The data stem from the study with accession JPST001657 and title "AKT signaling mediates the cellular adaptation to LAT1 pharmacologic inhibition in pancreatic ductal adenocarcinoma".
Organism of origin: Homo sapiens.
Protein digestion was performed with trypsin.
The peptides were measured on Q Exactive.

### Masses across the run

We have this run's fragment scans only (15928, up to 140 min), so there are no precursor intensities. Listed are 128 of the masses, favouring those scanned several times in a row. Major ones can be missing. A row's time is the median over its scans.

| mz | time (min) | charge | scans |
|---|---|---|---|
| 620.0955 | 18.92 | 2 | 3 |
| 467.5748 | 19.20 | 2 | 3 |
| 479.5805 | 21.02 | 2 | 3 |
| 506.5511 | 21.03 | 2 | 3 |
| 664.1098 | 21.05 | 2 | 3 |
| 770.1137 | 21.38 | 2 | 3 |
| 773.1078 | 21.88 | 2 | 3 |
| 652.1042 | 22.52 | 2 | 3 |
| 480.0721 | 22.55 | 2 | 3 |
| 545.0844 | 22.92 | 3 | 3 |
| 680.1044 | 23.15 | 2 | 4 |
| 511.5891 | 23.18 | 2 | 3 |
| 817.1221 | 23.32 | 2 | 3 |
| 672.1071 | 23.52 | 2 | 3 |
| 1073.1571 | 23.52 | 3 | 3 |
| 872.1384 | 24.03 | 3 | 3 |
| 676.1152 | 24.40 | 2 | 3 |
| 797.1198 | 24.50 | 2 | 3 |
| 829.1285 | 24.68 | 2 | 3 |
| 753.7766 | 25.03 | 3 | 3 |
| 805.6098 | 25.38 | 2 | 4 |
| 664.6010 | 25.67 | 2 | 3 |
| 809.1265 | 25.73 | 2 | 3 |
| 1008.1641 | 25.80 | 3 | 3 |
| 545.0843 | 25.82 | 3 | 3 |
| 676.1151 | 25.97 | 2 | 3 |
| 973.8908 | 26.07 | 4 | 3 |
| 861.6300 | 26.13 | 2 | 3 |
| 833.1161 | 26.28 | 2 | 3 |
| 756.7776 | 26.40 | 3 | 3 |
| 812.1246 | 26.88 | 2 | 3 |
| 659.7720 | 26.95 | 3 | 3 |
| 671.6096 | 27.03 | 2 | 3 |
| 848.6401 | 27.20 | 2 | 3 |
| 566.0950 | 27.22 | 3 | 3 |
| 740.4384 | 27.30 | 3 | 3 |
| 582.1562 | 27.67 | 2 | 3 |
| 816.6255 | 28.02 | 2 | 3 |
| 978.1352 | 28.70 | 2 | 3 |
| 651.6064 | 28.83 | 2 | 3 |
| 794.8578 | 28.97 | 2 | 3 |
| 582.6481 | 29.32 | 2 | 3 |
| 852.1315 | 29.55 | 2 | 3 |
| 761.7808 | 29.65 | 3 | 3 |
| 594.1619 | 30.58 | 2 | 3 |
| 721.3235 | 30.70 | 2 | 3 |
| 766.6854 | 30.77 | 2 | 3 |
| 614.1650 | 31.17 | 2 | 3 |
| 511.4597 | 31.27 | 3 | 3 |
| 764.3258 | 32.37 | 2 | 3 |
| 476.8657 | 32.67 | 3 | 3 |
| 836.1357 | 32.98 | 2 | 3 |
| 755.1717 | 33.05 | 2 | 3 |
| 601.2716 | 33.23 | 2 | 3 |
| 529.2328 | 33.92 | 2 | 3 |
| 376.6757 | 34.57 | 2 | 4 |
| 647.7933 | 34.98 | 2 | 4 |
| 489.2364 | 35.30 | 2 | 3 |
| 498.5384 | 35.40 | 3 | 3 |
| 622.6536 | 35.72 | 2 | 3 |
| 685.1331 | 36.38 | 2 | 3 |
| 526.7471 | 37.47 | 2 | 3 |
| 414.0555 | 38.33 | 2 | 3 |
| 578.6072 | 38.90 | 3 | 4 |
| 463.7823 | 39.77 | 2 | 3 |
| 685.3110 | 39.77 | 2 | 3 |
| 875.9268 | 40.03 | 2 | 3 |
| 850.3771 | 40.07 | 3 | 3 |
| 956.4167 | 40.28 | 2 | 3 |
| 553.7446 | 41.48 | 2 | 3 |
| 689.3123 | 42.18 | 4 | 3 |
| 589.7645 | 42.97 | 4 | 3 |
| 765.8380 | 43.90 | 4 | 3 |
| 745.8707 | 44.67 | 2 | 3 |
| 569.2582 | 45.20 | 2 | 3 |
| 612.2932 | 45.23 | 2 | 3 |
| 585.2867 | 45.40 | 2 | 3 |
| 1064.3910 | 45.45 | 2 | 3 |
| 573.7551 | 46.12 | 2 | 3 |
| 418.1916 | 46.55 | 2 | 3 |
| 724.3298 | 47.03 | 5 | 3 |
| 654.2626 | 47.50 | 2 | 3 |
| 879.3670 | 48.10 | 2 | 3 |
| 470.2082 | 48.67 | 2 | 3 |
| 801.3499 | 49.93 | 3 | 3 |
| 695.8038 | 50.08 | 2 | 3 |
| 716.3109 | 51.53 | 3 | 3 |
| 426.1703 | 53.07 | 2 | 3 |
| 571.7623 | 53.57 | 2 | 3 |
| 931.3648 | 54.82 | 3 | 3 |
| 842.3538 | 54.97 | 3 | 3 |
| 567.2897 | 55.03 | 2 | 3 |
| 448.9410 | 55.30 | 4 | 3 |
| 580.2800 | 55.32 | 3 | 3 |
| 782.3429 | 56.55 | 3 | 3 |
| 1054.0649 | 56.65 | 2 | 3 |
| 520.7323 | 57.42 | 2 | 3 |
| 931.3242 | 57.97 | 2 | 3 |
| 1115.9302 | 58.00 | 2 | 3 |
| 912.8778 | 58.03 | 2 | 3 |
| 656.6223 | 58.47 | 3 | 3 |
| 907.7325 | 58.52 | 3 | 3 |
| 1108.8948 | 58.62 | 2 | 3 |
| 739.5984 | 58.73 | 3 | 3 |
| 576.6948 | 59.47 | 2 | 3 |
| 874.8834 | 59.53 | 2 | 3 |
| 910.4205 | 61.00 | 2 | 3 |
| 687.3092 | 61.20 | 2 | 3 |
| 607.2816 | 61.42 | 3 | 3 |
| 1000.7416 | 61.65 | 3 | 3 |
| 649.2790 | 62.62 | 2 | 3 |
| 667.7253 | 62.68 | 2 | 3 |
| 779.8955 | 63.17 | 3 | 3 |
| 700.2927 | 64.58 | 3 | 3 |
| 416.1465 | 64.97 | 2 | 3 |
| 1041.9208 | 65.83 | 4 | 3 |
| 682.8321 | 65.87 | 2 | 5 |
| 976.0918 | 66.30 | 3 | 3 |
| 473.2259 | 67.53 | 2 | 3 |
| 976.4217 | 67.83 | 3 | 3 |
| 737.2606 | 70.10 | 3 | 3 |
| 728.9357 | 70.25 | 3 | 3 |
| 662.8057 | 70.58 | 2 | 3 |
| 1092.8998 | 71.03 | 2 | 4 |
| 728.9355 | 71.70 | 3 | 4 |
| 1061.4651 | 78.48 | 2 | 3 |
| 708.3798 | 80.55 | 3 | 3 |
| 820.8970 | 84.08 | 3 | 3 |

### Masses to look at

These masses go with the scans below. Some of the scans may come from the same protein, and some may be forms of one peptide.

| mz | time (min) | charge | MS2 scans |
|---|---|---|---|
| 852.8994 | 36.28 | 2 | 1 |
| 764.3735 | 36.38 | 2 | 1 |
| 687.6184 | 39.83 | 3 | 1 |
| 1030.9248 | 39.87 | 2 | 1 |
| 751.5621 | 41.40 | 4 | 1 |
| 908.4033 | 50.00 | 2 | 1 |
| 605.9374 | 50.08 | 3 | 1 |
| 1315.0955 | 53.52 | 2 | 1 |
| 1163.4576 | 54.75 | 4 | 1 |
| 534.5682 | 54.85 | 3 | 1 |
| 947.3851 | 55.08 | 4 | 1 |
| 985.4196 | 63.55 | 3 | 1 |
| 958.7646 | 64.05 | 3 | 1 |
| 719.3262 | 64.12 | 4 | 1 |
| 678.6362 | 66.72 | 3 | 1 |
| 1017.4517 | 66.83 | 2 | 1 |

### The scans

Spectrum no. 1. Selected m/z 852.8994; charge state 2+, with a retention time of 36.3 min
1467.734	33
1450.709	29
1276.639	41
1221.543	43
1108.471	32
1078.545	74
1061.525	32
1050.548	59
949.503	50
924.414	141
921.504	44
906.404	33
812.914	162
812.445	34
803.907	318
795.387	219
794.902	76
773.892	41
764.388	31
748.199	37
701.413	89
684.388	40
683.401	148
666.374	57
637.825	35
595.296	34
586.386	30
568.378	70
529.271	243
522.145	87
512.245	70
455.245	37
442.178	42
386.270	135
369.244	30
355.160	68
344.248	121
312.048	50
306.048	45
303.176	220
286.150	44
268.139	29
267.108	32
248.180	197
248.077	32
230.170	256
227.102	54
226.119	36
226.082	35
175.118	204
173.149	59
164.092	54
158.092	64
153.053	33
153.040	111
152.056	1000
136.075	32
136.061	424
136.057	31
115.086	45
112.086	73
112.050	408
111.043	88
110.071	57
Match: [TMT6plex]-RLS[Phospho]DEHEPEQR
Probability correct: 99%
Other candidates: nothing close
From: Lariat debranching enzyme (DBR1, Q9UK59)
Ions assigned: 110.071: imm H; 112.086: imm R-NH3; 158.092: y1-NH3; 175.118: y1; 230.170: intact tag; 286.150: y2-NH3; 303.176: y2; 355.160: internal PEQ; 386.270: b1; 512.245: y4-NH3; 529.271: y4; 568.378: b3-H3PO4; 683.401: b4-H3PO4; 803.907: precursor-H3PO4++; 812.445: b5-H3PO4; 906.404: y7-H2O; 924.414: y7; 949.503: b6-H3PO4; 1078.545: b7-H3PO4; 1108.471: y9-H3PO4; 1221.543: y10-H3PO4

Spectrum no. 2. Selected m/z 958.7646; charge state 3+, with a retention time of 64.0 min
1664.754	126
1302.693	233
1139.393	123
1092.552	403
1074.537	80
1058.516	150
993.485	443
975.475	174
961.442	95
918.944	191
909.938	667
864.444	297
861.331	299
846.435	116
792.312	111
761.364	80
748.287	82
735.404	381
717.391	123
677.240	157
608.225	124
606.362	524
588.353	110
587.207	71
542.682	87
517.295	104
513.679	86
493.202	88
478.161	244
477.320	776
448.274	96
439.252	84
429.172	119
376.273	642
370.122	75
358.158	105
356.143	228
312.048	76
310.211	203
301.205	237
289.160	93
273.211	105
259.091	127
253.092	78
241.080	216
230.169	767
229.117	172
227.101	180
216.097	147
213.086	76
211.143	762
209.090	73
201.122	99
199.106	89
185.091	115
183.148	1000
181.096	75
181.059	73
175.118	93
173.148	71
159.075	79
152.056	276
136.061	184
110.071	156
Match: [Acetyl]-AAPEEHDS[Phospho]PTEASQPIVEEEETK[TMT6plex]
Probability correct: 98%
Other candidates: nothing close
From: Probable ATP-dependent RNA helicase DDX47 (DDX47, Q9H0S4)
Ions assigned: 110.071: imm H; 185.091: b2; 230.169: intact tag; 310.211: internal PIV; 356.143: internal PEE; 358.158: internal VEE; 376.273: y1; 439.252: internal PIVE; 477.320: y2; 493.202: internal PEEH; 588.353: y3-H2O; 606.362: y3; 608.225: internal PEEHD; 717.391: y4-H2O; 735.404: y4; 792.312: b7; 846.435: y5-H2O; 861.331: b8-H3PO4; 864.444: y5; 975.475: y6-H2O; 993.485: y6; 1074.537: y7-H2O; 1092.552: y7; 1139.393: b10-H2O; 1302.693: y9

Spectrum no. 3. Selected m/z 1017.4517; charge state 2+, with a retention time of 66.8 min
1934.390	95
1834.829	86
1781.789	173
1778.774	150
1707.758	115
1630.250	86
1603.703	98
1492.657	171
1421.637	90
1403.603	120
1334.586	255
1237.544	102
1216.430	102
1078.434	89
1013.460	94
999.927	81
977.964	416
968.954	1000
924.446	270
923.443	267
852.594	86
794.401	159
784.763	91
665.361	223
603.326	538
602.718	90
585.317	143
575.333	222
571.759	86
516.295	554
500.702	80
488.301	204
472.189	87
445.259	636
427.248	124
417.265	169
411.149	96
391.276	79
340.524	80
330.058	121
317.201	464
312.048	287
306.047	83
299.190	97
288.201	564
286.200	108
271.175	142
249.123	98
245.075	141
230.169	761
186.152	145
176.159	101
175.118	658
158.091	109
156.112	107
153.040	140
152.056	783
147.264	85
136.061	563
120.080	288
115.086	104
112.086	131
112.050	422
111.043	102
Match: [TMT6plex]-SQASPS[Phospho]EDEETFELR
Probability correct: 95%
Other candidates: nothing close
From: BTB/POZ domain-containing adapter for CUL3-mediated RhoA degradation protein 2 (TNFAIP1, Q13829)
Ions assigned: 112.086: imm R-NH3; 120.080: imm F; 158.091: y1-NH3; 175.118: y1; 230.169: intact tag; 271.175: y2-NH3; 288.201: y2; 317.201: b1; 417.265: a2; 427.248: b2-H2O; 445.259: b2; 488.301: a3; 516.295: b3; 575.333: a4; 585.317: b4-H2O; 603.326: b4; 665.361: y5; 794.401: y6; 923.443: y7; 924.446: y7 isotope; 1013.460: b8-H3PO4

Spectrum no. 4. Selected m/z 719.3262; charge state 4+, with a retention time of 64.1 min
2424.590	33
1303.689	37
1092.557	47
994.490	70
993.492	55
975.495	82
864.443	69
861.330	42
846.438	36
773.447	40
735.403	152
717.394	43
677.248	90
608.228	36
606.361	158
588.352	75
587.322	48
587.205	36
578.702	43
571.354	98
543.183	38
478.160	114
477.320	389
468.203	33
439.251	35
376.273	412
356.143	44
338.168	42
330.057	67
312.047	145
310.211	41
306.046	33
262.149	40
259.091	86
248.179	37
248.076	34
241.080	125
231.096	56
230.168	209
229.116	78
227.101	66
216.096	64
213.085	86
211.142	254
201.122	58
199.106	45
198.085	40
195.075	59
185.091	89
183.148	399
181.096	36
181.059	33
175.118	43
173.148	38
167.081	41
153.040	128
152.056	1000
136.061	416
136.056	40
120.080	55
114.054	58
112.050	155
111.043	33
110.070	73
Same neutral mass as scan 2, at another charge and at about the same time. The peaks in common include that scan's b2, y1, y2, y3, y4, y5, y6 and y7.
Match: [Acetyl]-AAPEEHDS[Phospho]PTEASQPIVEEEETK[TMT6plex]
Probability correct: 80%
Other candidates: [Acetyl]-AAPEEHDSPTEAS[Phospho]QPIVEEEETK[TMT6plex], probability 5%
The fragments leave the site open.
From: Probable ATP-dependent RNA helicase DDX47 (DDX47, Q9H0S4)
Ions assigned (top candidate): 110.070: imm H; 114.054: b1; 167.081: b2-H2O; 185.091: b2; 230.168: intact tag; 310.211: internal PIV; 356.143: internal PEE; 376.273: y1; 439.251: internal PIVE; 477.320: y2; 588.352: y3-H2O; 606.361: y3; 608.228: internal PEEHD; 717.394: y4-H2O; 735.403: y4; 846.438: y5-H2O; 861.330: b8-H3PO4; 864.443: y5; 993.492: y6; 1092.557: y7

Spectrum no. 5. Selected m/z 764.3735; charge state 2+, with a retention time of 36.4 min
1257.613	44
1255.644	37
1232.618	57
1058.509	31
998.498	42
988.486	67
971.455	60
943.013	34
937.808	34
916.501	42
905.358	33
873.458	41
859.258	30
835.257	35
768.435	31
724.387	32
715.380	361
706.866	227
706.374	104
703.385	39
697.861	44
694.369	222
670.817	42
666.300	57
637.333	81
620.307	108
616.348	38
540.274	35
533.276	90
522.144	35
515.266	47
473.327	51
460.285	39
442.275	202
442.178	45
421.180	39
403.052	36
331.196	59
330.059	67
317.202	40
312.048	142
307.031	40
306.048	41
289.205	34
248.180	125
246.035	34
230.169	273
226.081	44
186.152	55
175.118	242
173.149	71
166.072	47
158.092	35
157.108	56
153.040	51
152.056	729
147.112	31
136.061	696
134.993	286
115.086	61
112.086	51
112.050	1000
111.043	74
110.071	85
Match: [TMT6plex]-SSESPRDS[Phospho]VVR
Probability correct: 99%
Other candidates: nothing close
From: Hyccin 2 (HYCC2, Q8IXS8)
Ions assigned: 112.086: imm R-NH3; 157.108: y1-H2O; 158.092: y1-NH3; 175.118: y1; 230.169: intact tag; 289.205: a1; 317.202: b1; 442.275: y4-H3PO4; 515.266: b3-H2O; 533.276: b3; 620.307: b4; 715.380: precursor-H3PO4++; 873.458: b6; 971.455: b7-NH3; 988.486: b7; 1255.644: b10-H3PO4

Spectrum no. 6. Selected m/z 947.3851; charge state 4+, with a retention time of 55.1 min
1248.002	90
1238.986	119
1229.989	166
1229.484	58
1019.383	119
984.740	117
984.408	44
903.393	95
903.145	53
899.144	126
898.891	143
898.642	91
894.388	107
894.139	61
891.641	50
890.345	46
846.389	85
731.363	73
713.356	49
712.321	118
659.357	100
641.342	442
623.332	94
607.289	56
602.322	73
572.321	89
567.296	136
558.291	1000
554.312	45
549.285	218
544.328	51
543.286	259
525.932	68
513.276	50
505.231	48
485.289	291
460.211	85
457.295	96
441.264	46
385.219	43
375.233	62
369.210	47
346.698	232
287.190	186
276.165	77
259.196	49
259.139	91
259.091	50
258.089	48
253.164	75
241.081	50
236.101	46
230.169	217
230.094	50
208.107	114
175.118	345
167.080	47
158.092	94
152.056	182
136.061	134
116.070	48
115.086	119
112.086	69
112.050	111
Match: [TMT6plex]-GPTSS[Phospho]PC[Carbamidomethyl]EEEGDEGEEDRTSDLRDEASS[Phospho]VTR
Probability correct: 40%
Other candidates: [TMT6plex]-GPTSS[Phospho]PC[Carbamidomethyl]EEEGDEGEEDRTSDLRDEAS[Phospho]SVTR, probability 30%; [TMT6plex]-GPTSSPC[Carbamidomethyl]EEEGDEGEEDRT[Phospho]SDLRDEASS[Phospho]VTR, probability 5%; [TMT6plex]-GPTSSPC[Carbamidomethyl]EEEGDEGEEDRTS[Phospho]DLRDEASS[Phospho]VTR, probability 5%
The fragments leave the site open.
From: Zinc finger CCCH domain-containing protein 18 (ZC3H18, Q86VM9), if the peptide is right
Ions assigned (top candidate): 112.086: imm R-NH3; 158.092: y1-NH3; 175.118: y1; 230.094: internal PC[Carbamidomethyl]-CO; 230.169: intact tag; 241.081: internal EE-H2O; 258.089: internal PC[Carbamidomethyl]; 259.091: internal EE; 259.139: y2-NH3; 259.196: a1; 276.165: y2; 287.190: b1; 375.233: y3; 385.219: internal DLR; 457.295: a3; 460.211: internal DRTS; 485.289: b3; 544.328: a4; 554.312: b4-H2O; 558.291: y10-H3PO4++; 572.321: b4; 602.322: y6-H3PO4; 641.342: b5-H3PO4; 731.363: y7-H3PO4; 846.389: y8-H3PO4; 894.388: y15++

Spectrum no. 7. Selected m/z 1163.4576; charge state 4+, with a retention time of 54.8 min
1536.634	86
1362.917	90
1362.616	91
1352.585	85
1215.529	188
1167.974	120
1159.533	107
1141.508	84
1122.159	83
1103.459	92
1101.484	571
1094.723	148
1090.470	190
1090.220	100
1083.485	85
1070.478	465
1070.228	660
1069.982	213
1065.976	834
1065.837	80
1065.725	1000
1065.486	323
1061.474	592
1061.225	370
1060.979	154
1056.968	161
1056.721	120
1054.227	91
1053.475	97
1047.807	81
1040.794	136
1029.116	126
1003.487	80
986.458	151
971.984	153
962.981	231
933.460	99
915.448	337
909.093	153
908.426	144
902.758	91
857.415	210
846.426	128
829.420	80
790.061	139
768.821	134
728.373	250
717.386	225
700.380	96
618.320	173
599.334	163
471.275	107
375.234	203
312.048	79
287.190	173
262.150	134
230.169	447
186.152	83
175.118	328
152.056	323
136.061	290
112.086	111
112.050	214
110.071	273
Match: [TMT6plex]-GPSQEEEDNHS[Phospho]DEEDRAS[Phospho]EPK[TMT6plex]S[Phospho]QDQDS[Phospho]EVNELSR
Probability correct: 95%
Other candidates: nothing close
From: Zinc finger CCCH domain-containing protein 18 (ZC3H18, Q86VM9)
Ions assigned: 110.071: imm H; 112.086: imm R-NH3; 175.118: y1; 230.169: intact tag; 262.150: y2; 287.190: b1; 375.234: y3; 471.275: b3; 599.334: b4; 618.320: y5; 700.380: a5; 717.386: y6; 728.373: b5; 768.821: b12-H3PO4++; 829.420: a6; 846.426: y7; 857.415: b6; 915.448: y8-H3PO4; 986.458: b7; 1083.485: b8-H2O; 1101.484: b8; 1215.529: b9; 1352.585: b10; 1536.634: b12-H3PO4

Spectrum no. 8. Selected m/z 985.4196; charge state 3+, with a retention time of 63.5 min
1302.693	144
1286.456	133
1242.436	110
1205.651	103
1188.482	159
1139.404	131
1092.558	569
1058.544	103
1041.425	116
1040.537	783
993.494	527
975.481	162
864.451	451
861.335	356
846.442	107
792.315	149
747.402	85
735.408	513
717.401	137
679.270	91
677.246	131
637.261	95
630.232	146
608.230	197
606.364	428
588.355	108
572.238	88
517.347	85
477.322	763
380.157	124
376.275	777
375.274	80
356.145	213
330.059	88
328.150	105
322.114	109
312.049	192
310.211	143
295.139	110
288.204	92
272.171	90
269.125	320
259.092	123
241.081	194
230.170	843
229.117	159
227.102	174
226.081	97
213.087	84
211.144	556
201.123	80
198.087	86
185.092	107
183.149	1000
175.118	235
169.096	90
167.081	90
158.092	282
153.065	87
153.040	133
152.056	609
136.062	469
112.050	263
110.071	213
Compared with scan 2, the neutral mass is about 79.97 Da heavier. The peaks in common include that scan's y1, y2, y3, y4, y5, y6, y7 and y9.
Match: [Acetyl]-AAPEEHDS[Phospho]PTEAS[Phospho]QPIVEEEETK[TMT6plex]
Probability correct: 95%
Other candidates: nothing close
From: Probable ATP-dependent RNA helicase DDX47 (DDX47, Q9H0S4)
Ions assigned: 110.071: imm H; 167.081: b2-H2O; 185.092: b2; 230.170: intact tag; 310.211: internal PIV; 328.150: internal PTE; 356.145: internal PEE; 376.275: y1; 477.322: y2; 588.355: y3-H2O; 606.364: y3; 608.230: internal PEEHD; 717.401: y4-H2O; 735.408: y4; 792.315: b7; 846.442: y5-H2O; 861.335: b8-H3PO4; 864.451: y5; 975.481: y6-H2O; 993.494: y6; 1092.558: y7; 1139.404: b10-H2O; 1188.482: b11-H3PO4; 1205.651: y8; 1286.456: b11; 1302.693: y9

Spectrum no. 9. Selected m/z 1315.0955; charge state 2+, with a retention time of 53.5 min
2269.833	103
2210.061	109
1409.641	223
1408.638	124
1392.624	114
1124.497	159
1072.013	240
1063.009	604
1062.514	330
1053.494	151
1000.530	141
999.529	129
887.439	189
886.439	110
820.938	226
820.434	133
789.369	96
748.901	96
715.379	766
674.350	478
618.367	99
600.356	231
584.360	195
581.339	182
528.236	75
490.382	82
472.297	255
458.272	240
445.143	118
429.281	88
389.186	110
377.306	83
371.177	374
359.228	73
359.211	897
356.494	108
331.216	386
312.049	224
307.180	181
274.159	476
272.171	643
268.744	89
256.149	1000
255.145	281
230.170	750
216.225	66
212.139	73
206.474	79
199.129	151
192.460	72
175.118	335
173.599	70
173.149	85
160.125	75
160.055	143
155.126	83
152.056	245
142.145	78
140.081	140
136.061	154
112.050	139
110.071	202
Match: no confident match

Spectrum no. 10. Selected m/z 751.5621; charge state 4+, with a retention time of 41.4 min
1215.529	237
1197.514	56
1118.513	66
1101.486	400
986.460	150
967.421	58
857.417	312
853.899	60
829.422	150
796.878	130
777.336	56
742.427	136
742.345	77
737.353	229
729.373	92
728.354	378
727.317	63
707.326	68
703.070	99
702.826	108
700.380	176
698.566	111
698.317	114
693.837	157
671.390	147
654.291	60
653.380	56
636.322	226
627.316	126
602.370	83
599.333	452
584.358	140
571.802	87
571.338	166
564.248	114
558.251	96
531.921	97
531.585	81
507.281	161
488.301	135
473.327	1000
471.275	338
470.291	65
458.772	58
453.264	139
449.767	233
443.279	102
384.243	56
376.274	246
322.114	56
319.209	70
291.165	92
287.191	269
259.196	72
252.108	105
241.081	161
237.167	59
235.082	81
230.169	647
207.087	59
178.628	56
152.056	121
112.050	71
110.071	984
Against scan 7, the neutral mass is about 1647.58 Da lighter. The peaks in common include scan 7's b1, b3, b4, b6, b7, b8 and b9.
Match: [TMT6plex]-GPSQEEEDNHS[Phospho]DEEDRAS[Phospho]EPK[TMT6plex]
Probability correct: 99%
Other candidates: nothing close
From: Zinc finger CCCH domain-containing protein 18 (ZC3H18, Q86VM9)
Ions assigned: 110.071: imm H; 230.169: intact tag; 237.167: y2++; 252.108: internal NH; 259.196: a1; 287.191: b1; 376.274: y1; 384.243: b2; 443.279: a3; 449.767: y6-H3PO4++; 453.264: b3-H2O; 471.275: b3; 473.327: y2; 507.281: y7-H3PO4++; 571.338: a4; 571.802: y8-H3PO4++; 584.358: y3-H2O; 599.333: b4; 602.370: y3; 636.322: y9-H3PO4++; 671.390: y4-H3PO4; 693.837: y10-H3PO4++; 742.427: y5-H3PO4; 777.336: y11-H3PO4++; 829.422: a6; 857.417: b6; 986.460: b7; 1101.486: b8; 1197.514: b9-H2O; 1215.529: b9

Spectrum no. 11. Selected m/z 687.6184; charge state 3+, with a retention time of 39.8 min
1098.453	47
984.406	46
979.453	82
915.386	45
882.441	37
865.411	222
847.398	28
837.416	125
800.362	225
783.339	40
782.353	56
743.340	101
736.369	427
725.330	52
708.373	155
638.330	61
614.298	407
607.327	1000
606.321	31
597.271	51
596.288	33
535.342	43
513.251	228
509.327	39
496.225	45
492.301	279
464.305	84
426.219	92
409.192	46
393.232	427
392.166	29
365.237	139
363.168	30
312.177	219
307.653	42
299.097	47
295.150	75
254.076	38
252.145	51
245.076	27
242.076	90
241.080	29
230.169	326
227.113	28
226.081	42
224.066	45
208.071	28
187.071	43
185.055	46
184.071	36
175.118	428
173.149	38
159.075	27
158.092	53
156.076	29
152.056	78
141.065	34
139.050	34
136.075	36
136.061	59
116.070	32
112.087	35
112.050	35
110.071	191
Match: [TMT6plex]-YVDEENS[Phospho]DGETSNHR
Probability correct: 99%
Other candidates: nothing close
From: Protein KRI1 homolog (KRI1, Q8N9T8)
Ions assigned: 110.071: imm H; 112.087: imm R-NH3; 136.075: imm Y; 158.092: y1-NH3; 159.075: internal GE-CO; 175.118: y1; 187.071: internal GE; 230.169: intact tag; 245.076: internal DE; 295.150: y2-NH3; 307.653: y5++; 312.177: y2; 363.168: y6-H2O++; 365.237: a1; 393.232: b1; 409.192: y3-NH3; 426.219: y3; 464.305: a2; 492.301: b2; 496.225: y4-NH3; 513.251: y4; 596.288: y5-H2O; 597.271: y5-NH3; 607.327: b3; 614.298: y5; 708.373: a4; 725.330: y6-H2O; 736.369: b4; 743.340: y6; 782.353: y7-H2O; 783.339: y7-NH3; 800.362: y7; 837.416: a5; 847.398: b5-H2O; 865.411: b5; 915.386: y8; 979.453: b6; 984.406: y9-H3PO4; 1098.453: y10-H3PO4

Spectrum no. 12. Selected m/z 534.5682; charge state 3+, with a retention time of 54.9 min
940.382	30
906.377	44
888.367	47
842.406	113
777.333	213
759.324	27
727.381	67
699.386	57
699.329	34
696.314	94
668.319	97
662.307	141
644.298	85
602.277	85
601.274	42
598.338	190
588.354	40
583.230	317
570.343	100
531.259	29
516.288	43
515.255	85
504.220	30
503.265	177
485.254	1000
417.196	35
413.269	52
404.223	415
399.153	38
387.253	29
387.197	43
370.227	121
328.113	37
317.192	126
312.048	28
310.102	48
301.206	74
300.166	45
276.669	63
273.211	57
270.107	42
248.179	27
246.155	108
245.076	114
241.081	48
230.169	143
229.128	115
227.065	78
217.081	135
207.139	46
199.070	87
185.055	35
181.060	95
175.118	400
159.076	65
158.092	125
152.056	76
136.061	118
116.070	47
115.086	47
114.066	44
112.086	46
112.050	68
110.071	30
Match: [TMT6plex]-AS[Phospho]DLEDEESAAR
Probability correct: 99%
Other candidates: nothing close
From: Zinc finger CCCH domain-containing protein 18 (ZC3H18, Q86VM9)
Ions assigned: 112.086: imm R-NH3; 158.092: y1-NH3; 159.076: internal SA; 175.118: y1; 199.070: internal ES-H2O; 217.081: internal ES; 227.065: internal ED-H2O; 229.128: y2-NH3; 230.169: intact tag; 245.076: internal ED; 246.155: y2; 273.211: a1; 300.166: y3-NH3; 301.206: b1; 317.192: y3; 370.227: b2-H3PO4; 387.197: y4-NH3; 404.223: y4; 485.254: b3-H3PO4; 515.255: y5-H2O; 583.230: b3; 598.338: b4-H3PO4; 644.298: y6-H2O; 662.307: y6; 668.319: a4; 696.314: b4; 727.381: b5-H3PO4; 759.324: y7-H2O; 777.333: y7; 842.406: b6-H3PO4; 888.367: y8-H2O; 906.377: y8; 940.382: b6

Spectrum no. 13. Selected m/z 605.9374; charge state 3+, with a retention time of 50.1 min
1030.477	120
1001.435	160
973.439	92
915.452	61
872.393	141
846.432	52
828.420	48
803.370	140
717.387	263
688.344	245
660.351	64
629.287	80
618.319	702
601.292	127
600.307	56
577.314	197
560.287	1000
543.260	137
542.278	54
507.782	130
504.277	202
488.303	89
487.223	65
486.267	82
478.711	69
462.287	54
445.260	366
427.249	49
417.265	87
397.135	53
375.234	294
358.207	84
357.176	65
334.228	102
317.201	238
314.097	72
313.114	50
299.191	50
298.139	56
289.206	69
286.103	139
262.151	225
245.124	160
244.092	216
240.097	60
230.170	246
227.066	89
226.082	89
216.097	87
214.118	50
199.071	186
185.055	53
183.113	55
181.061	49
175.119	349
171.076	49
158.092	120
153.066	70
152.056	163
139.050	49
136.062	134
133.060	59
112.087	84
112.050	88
Against scan 7, this peptide measures about 2835.01 Da lighter. Recurring here: scan 7's y1, y2, y3, y5, y6 and y7.
Match: [TMT6plex]-SQDQDS[Phospho]EVNELSR
Probability correct: 99%
Other candidates: nothing close
From: Zinc finger CCCH domain-containing protein 18 (ZC3H18, Q86VM9)
Ions assigned: 112.087: imm R-NH3; 158.092: y1-NH3; 175.119: y1; 214.118: internal VN; 216.097: internal QD-CO; 230.170: intact tag; 244.092: internal QD; 245.124: y2-NH3; 262.151: y2; 289.206: a1; 317.201: b1; 357.176: internal NEL; 358.207: y3-NH3; 375.234: y3; 417.265: a2; 427.249: b2-H2O; 445.260: b2; 486.267: y4-H2O; 504.277: y4; 542.278: b3-H2O; 543.260: b3-NH3; 560.287: b3; 600.307: y5-H2O; 601.292: y5-NH3; 618.319: y5; 660.351: a4; 688.344: b4; 717.387: y6; 803.370: b5; 828.420: y7-H2O; 846.432: y7; 872.393: b6-H3PO4; 915.452: y8-H3PO4; 1001.435: b7-H3PO4; 1030.477: y9-H3PO4

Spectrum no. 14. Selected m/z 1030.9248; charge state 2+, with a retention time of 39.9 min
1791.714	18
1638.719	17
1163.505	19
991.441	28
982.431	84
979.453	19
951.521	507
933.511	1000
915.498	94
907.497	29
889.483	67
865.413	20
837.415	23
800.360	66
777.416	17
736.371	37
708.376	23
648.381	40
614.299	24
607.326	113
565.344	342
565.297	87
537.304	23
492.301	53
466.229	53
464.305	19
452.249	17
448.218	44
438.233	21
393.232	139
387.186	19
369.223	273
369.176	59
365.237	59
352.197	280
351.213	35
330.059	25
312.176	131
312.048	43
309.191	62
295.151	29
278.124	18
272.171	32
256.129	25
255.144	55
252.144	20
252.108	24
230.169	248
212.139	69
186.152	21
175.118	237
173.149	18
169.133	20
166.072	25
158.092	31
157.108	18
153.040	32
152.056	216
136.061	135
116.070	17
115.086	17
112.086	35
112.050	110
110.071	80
The same neutral mass as scan 11, in a different charge state and at about the same time. The peaks in common include scan 11's b3, b4, b5, b6, y1, y2, y5 and y7.
Match: [TMT6plex]-YVDEENS[Phospho]DGETSNHR
Probability correct: 99%
Other candidates: nothing close
From: Protein KRI1 homolog (KRI1, Q8N9T8)
Ions assigned: 110.071: imm H; 112.086: imm R-NH3; 157.108: y1-H2O; 158.092: y1-NH3; 175.118: y1; 230.169: intact tag; 295.151: y2-NH3; 312.176: y2; 365.237: a1; 393.232: b1; 464.305: a2; 492.301: b2; 607.326: b3; 614.299: y5; 708.376: a4; 736.371: b4; 800.360: y7; 837.415: a5; 865.413: b5; 979.453: b6; 1163.505: b8-H3PO4

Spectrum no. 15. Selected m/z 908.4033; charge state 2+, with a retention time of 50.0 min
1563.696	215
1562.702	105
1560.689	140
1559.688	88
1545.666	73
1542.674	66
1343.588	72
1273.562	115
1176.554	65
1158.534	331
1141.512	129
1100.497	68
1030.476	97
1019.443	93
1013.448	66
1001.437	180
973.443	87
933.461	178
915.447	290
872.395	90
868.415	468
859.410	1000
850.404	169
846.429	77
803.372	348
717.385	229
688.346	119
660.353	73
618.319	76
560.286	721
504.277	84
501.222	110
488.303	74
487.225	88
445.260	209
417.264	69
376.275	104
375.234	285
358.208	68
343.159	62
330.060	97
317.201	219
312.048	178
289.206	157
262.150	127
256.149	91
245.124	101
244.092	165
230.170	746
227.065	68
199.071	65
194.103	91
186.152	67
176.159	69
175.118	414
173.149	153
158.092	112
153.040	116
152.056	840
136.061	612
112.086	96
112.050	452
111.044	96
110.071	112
The same neutral mass as scan 13, at another charge and at about the same time. Recurring here: scan 13's b5, y1, y2, y3, y4, y5, y6 and y7.
Match: [TMT6plex]-SQDQDS[Phospho]EVNELSR
Probability correct: 99%
Other candidates: nothing close
From: Zinc finger CCCH domain-containing protein 18 (ZC3H18, Q86VM9)
Ions assigned: 112.086: imm R-NH3; 158.092: y1-NH3; 175.118: y1; 230.170: intact tag; 244.092: internal QD; 245.124: y2-NH3; 262.150: y2; 289.206: a1; 317.201: b1; 343.159: internal EVN; 358.208: y3-NH3; 375.234: y3; 417.264: a2; 445.260: b2; 504.277: y4; 560.286: b3; 618.319: y5; 660.353: a4; 688.346: b4; 717.385: y6; 803.372: b5; 846.429: y7; 859.410: precursor-H3PO4++; 872.395: b6-H3PO4; 915.447: y8-H3PO4; 1001.437: b7-H3PO4; 1030.476: y9-H3PO4; 1100.497: b8-H3PO4; 1158.534: y10-H3PO4; 1273.562: y11-H3PO4; 1343.588: b10-H3PO4

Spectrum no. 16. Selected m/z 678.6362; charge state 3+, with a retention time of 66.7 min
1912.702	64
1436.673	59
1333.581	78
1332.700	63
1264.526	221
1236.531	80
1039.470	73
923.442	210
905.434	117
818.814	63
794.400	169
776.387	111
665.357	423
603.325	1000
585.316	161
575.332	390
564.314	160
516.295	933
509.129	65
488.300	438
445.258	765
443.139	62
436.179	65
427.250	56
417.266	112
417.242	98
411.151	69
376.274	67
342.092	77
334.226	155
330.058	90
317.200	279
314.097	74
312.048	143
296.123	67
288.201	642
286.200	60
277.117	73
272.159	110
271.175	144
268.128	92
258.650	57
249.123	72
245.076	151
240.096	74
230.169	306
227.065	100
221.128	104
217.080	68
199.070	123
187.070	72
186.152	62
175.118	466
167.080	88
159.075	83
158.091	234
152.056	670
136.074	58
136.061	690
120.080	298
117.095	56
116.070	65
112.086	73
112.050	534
The same neutral mass as scan 3, at another charge and at about the same time. Recurring here: scan 3's b2, b3, b4, y1, y2, y5, y6 and y7.
Match: [TMT6plex]-SQASPS[Phospho]EDEETFELR
Probability correct: 98%
Other candidates: nothing close
From: BTB/POZ domain-containing adapter for CUL3-mediated RhoA degradation protein 2 (TNFAIP1, Q13829)
Ions assigned: 112.086: imm R-NH3; 120.080: imm F; 158.091: y1-NH3; 159.075: internal AS; 175.118: y1; 217.080: internal ED-CO; 221.128: internal TF-CO; 227.065: internal ED-H2O; 230.169: intact tag; 245.076: internal ED; 249.123: internal TF; 271.175: y2-NH3; 277.117: internal FE; 288.201: y2; 317.200: b1; 417.242: y3; 417.266: a2; 427.250: b2-H2O; 445.258: b2; 488.300: a3; 509.129: internal PS[Phospho]ED; 516.295: b3; 564.314: y4; 575.332: a4; 585.316: b4-H2O; 603.325: b4; 665.357: y5; 776.387: y6-H2O; 794.400: y6; 905.434: y7-H2O; 923.442: y7; 1236.531: y10-H3PO4; 1333.581: y11-H3PO4

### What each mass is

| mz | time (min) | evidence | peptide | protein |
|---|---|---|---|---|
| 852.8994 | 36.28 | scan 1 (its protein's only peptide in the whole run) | [TMT6plex]-RLS[Phospho]DEHEPEQR | DBR1 (rests on one peptide) |
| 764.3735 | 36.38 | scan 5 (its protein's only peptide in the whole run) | [TMT6plex]-SSESPRDS[Phospho]VVR | HYCC2 (rests on one peptide) |
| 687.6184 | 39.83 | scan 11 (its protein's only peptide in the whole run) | [TMT6plex]-YVDEENS[Phospho]DGETSNHR | KRI1 (rests on one peptide) |
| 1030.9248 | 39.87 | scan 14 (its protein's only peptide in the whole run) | [TMT6plex]-YVDEENS[Phospho]DGETSNHR | KRI1 (rests on one peptide) |
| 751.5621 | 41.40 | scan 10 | [TMT6plex]-GPSQEEEDNHS[Phospho]DEEDRAS[Phospho]EPK[TMT6plex] | ZC3H18 |
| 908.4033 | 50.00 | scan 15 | [TMT6plex]-SQDQDS[Phospho]EVNELSR | ZC3H18 |
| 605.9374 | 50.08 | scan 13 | [TMT6plex]-SQDQDS[Phospho]EVNELSR | ZC3H18 |
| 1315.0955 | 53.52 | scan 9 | not assigned | - |
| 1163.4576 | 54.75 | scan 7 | [TMT6plex]-GPSQEEEDNHS[Phospho]DEEDRAS[Phospho]EPK[TMT6plex]S[Phospho]QDQDS[Phospho]EVNELSR | ZC3H18 |
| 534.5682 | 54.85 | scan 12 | [TMT6plex]-AS[Phospho]DLEDEESAAR | ZC3H18 |
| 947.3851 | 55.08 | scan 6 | [TMT6plex]-GPTSS[Phospho]PC[Carbamidomethyl]EEEGDEGEEDRTSDLRDEASS[Phospho]VTR (only a guess) | ZC3H18, if the peptide is right |
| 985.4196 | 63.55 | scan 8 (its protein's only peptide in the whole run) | [Acetyl]-AAPEEHDS[Phospho]PTEAS[Phospho]QPIVEEEETK[TMT6plex] | DDX47 (rests on one peptide) |
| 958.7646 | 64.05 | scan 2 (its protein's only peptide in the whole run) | [Acetyl]-AAPEEHDS[Phospho]PTEASQPIVEEEETK[TMT6plex] | DDX47 (rests on one peptide) |
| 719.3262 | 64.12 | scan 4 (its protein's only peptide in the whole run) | [Acetyl]-AAPEEHDS[Phospho]PTEASQPIVEEEETK[TMT6plex] (site uncertain) | DDX47 (rests on one peptide) |
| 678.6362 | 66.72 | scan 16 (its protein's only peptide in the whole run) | [TMT6plex]-SQASPS[Phospho]EDEETFELR | TNFAIP1 (rests on one peptide) |
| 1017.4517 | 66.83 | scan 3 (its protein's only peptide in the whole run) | [TMT6plex]-SQASPS[Phospho]EDEETFELR | TNFAIP1 (rests on one peptide) |

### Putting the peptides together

- Scans 7, 10, 12, 13 and 15: 4 peptides of Zinc finger CCCH domain-containing protein 18 (ZC3H18, Q86VM9). These scans cover residues 45-90 of its 953 residues. Scan 6 may belong here too.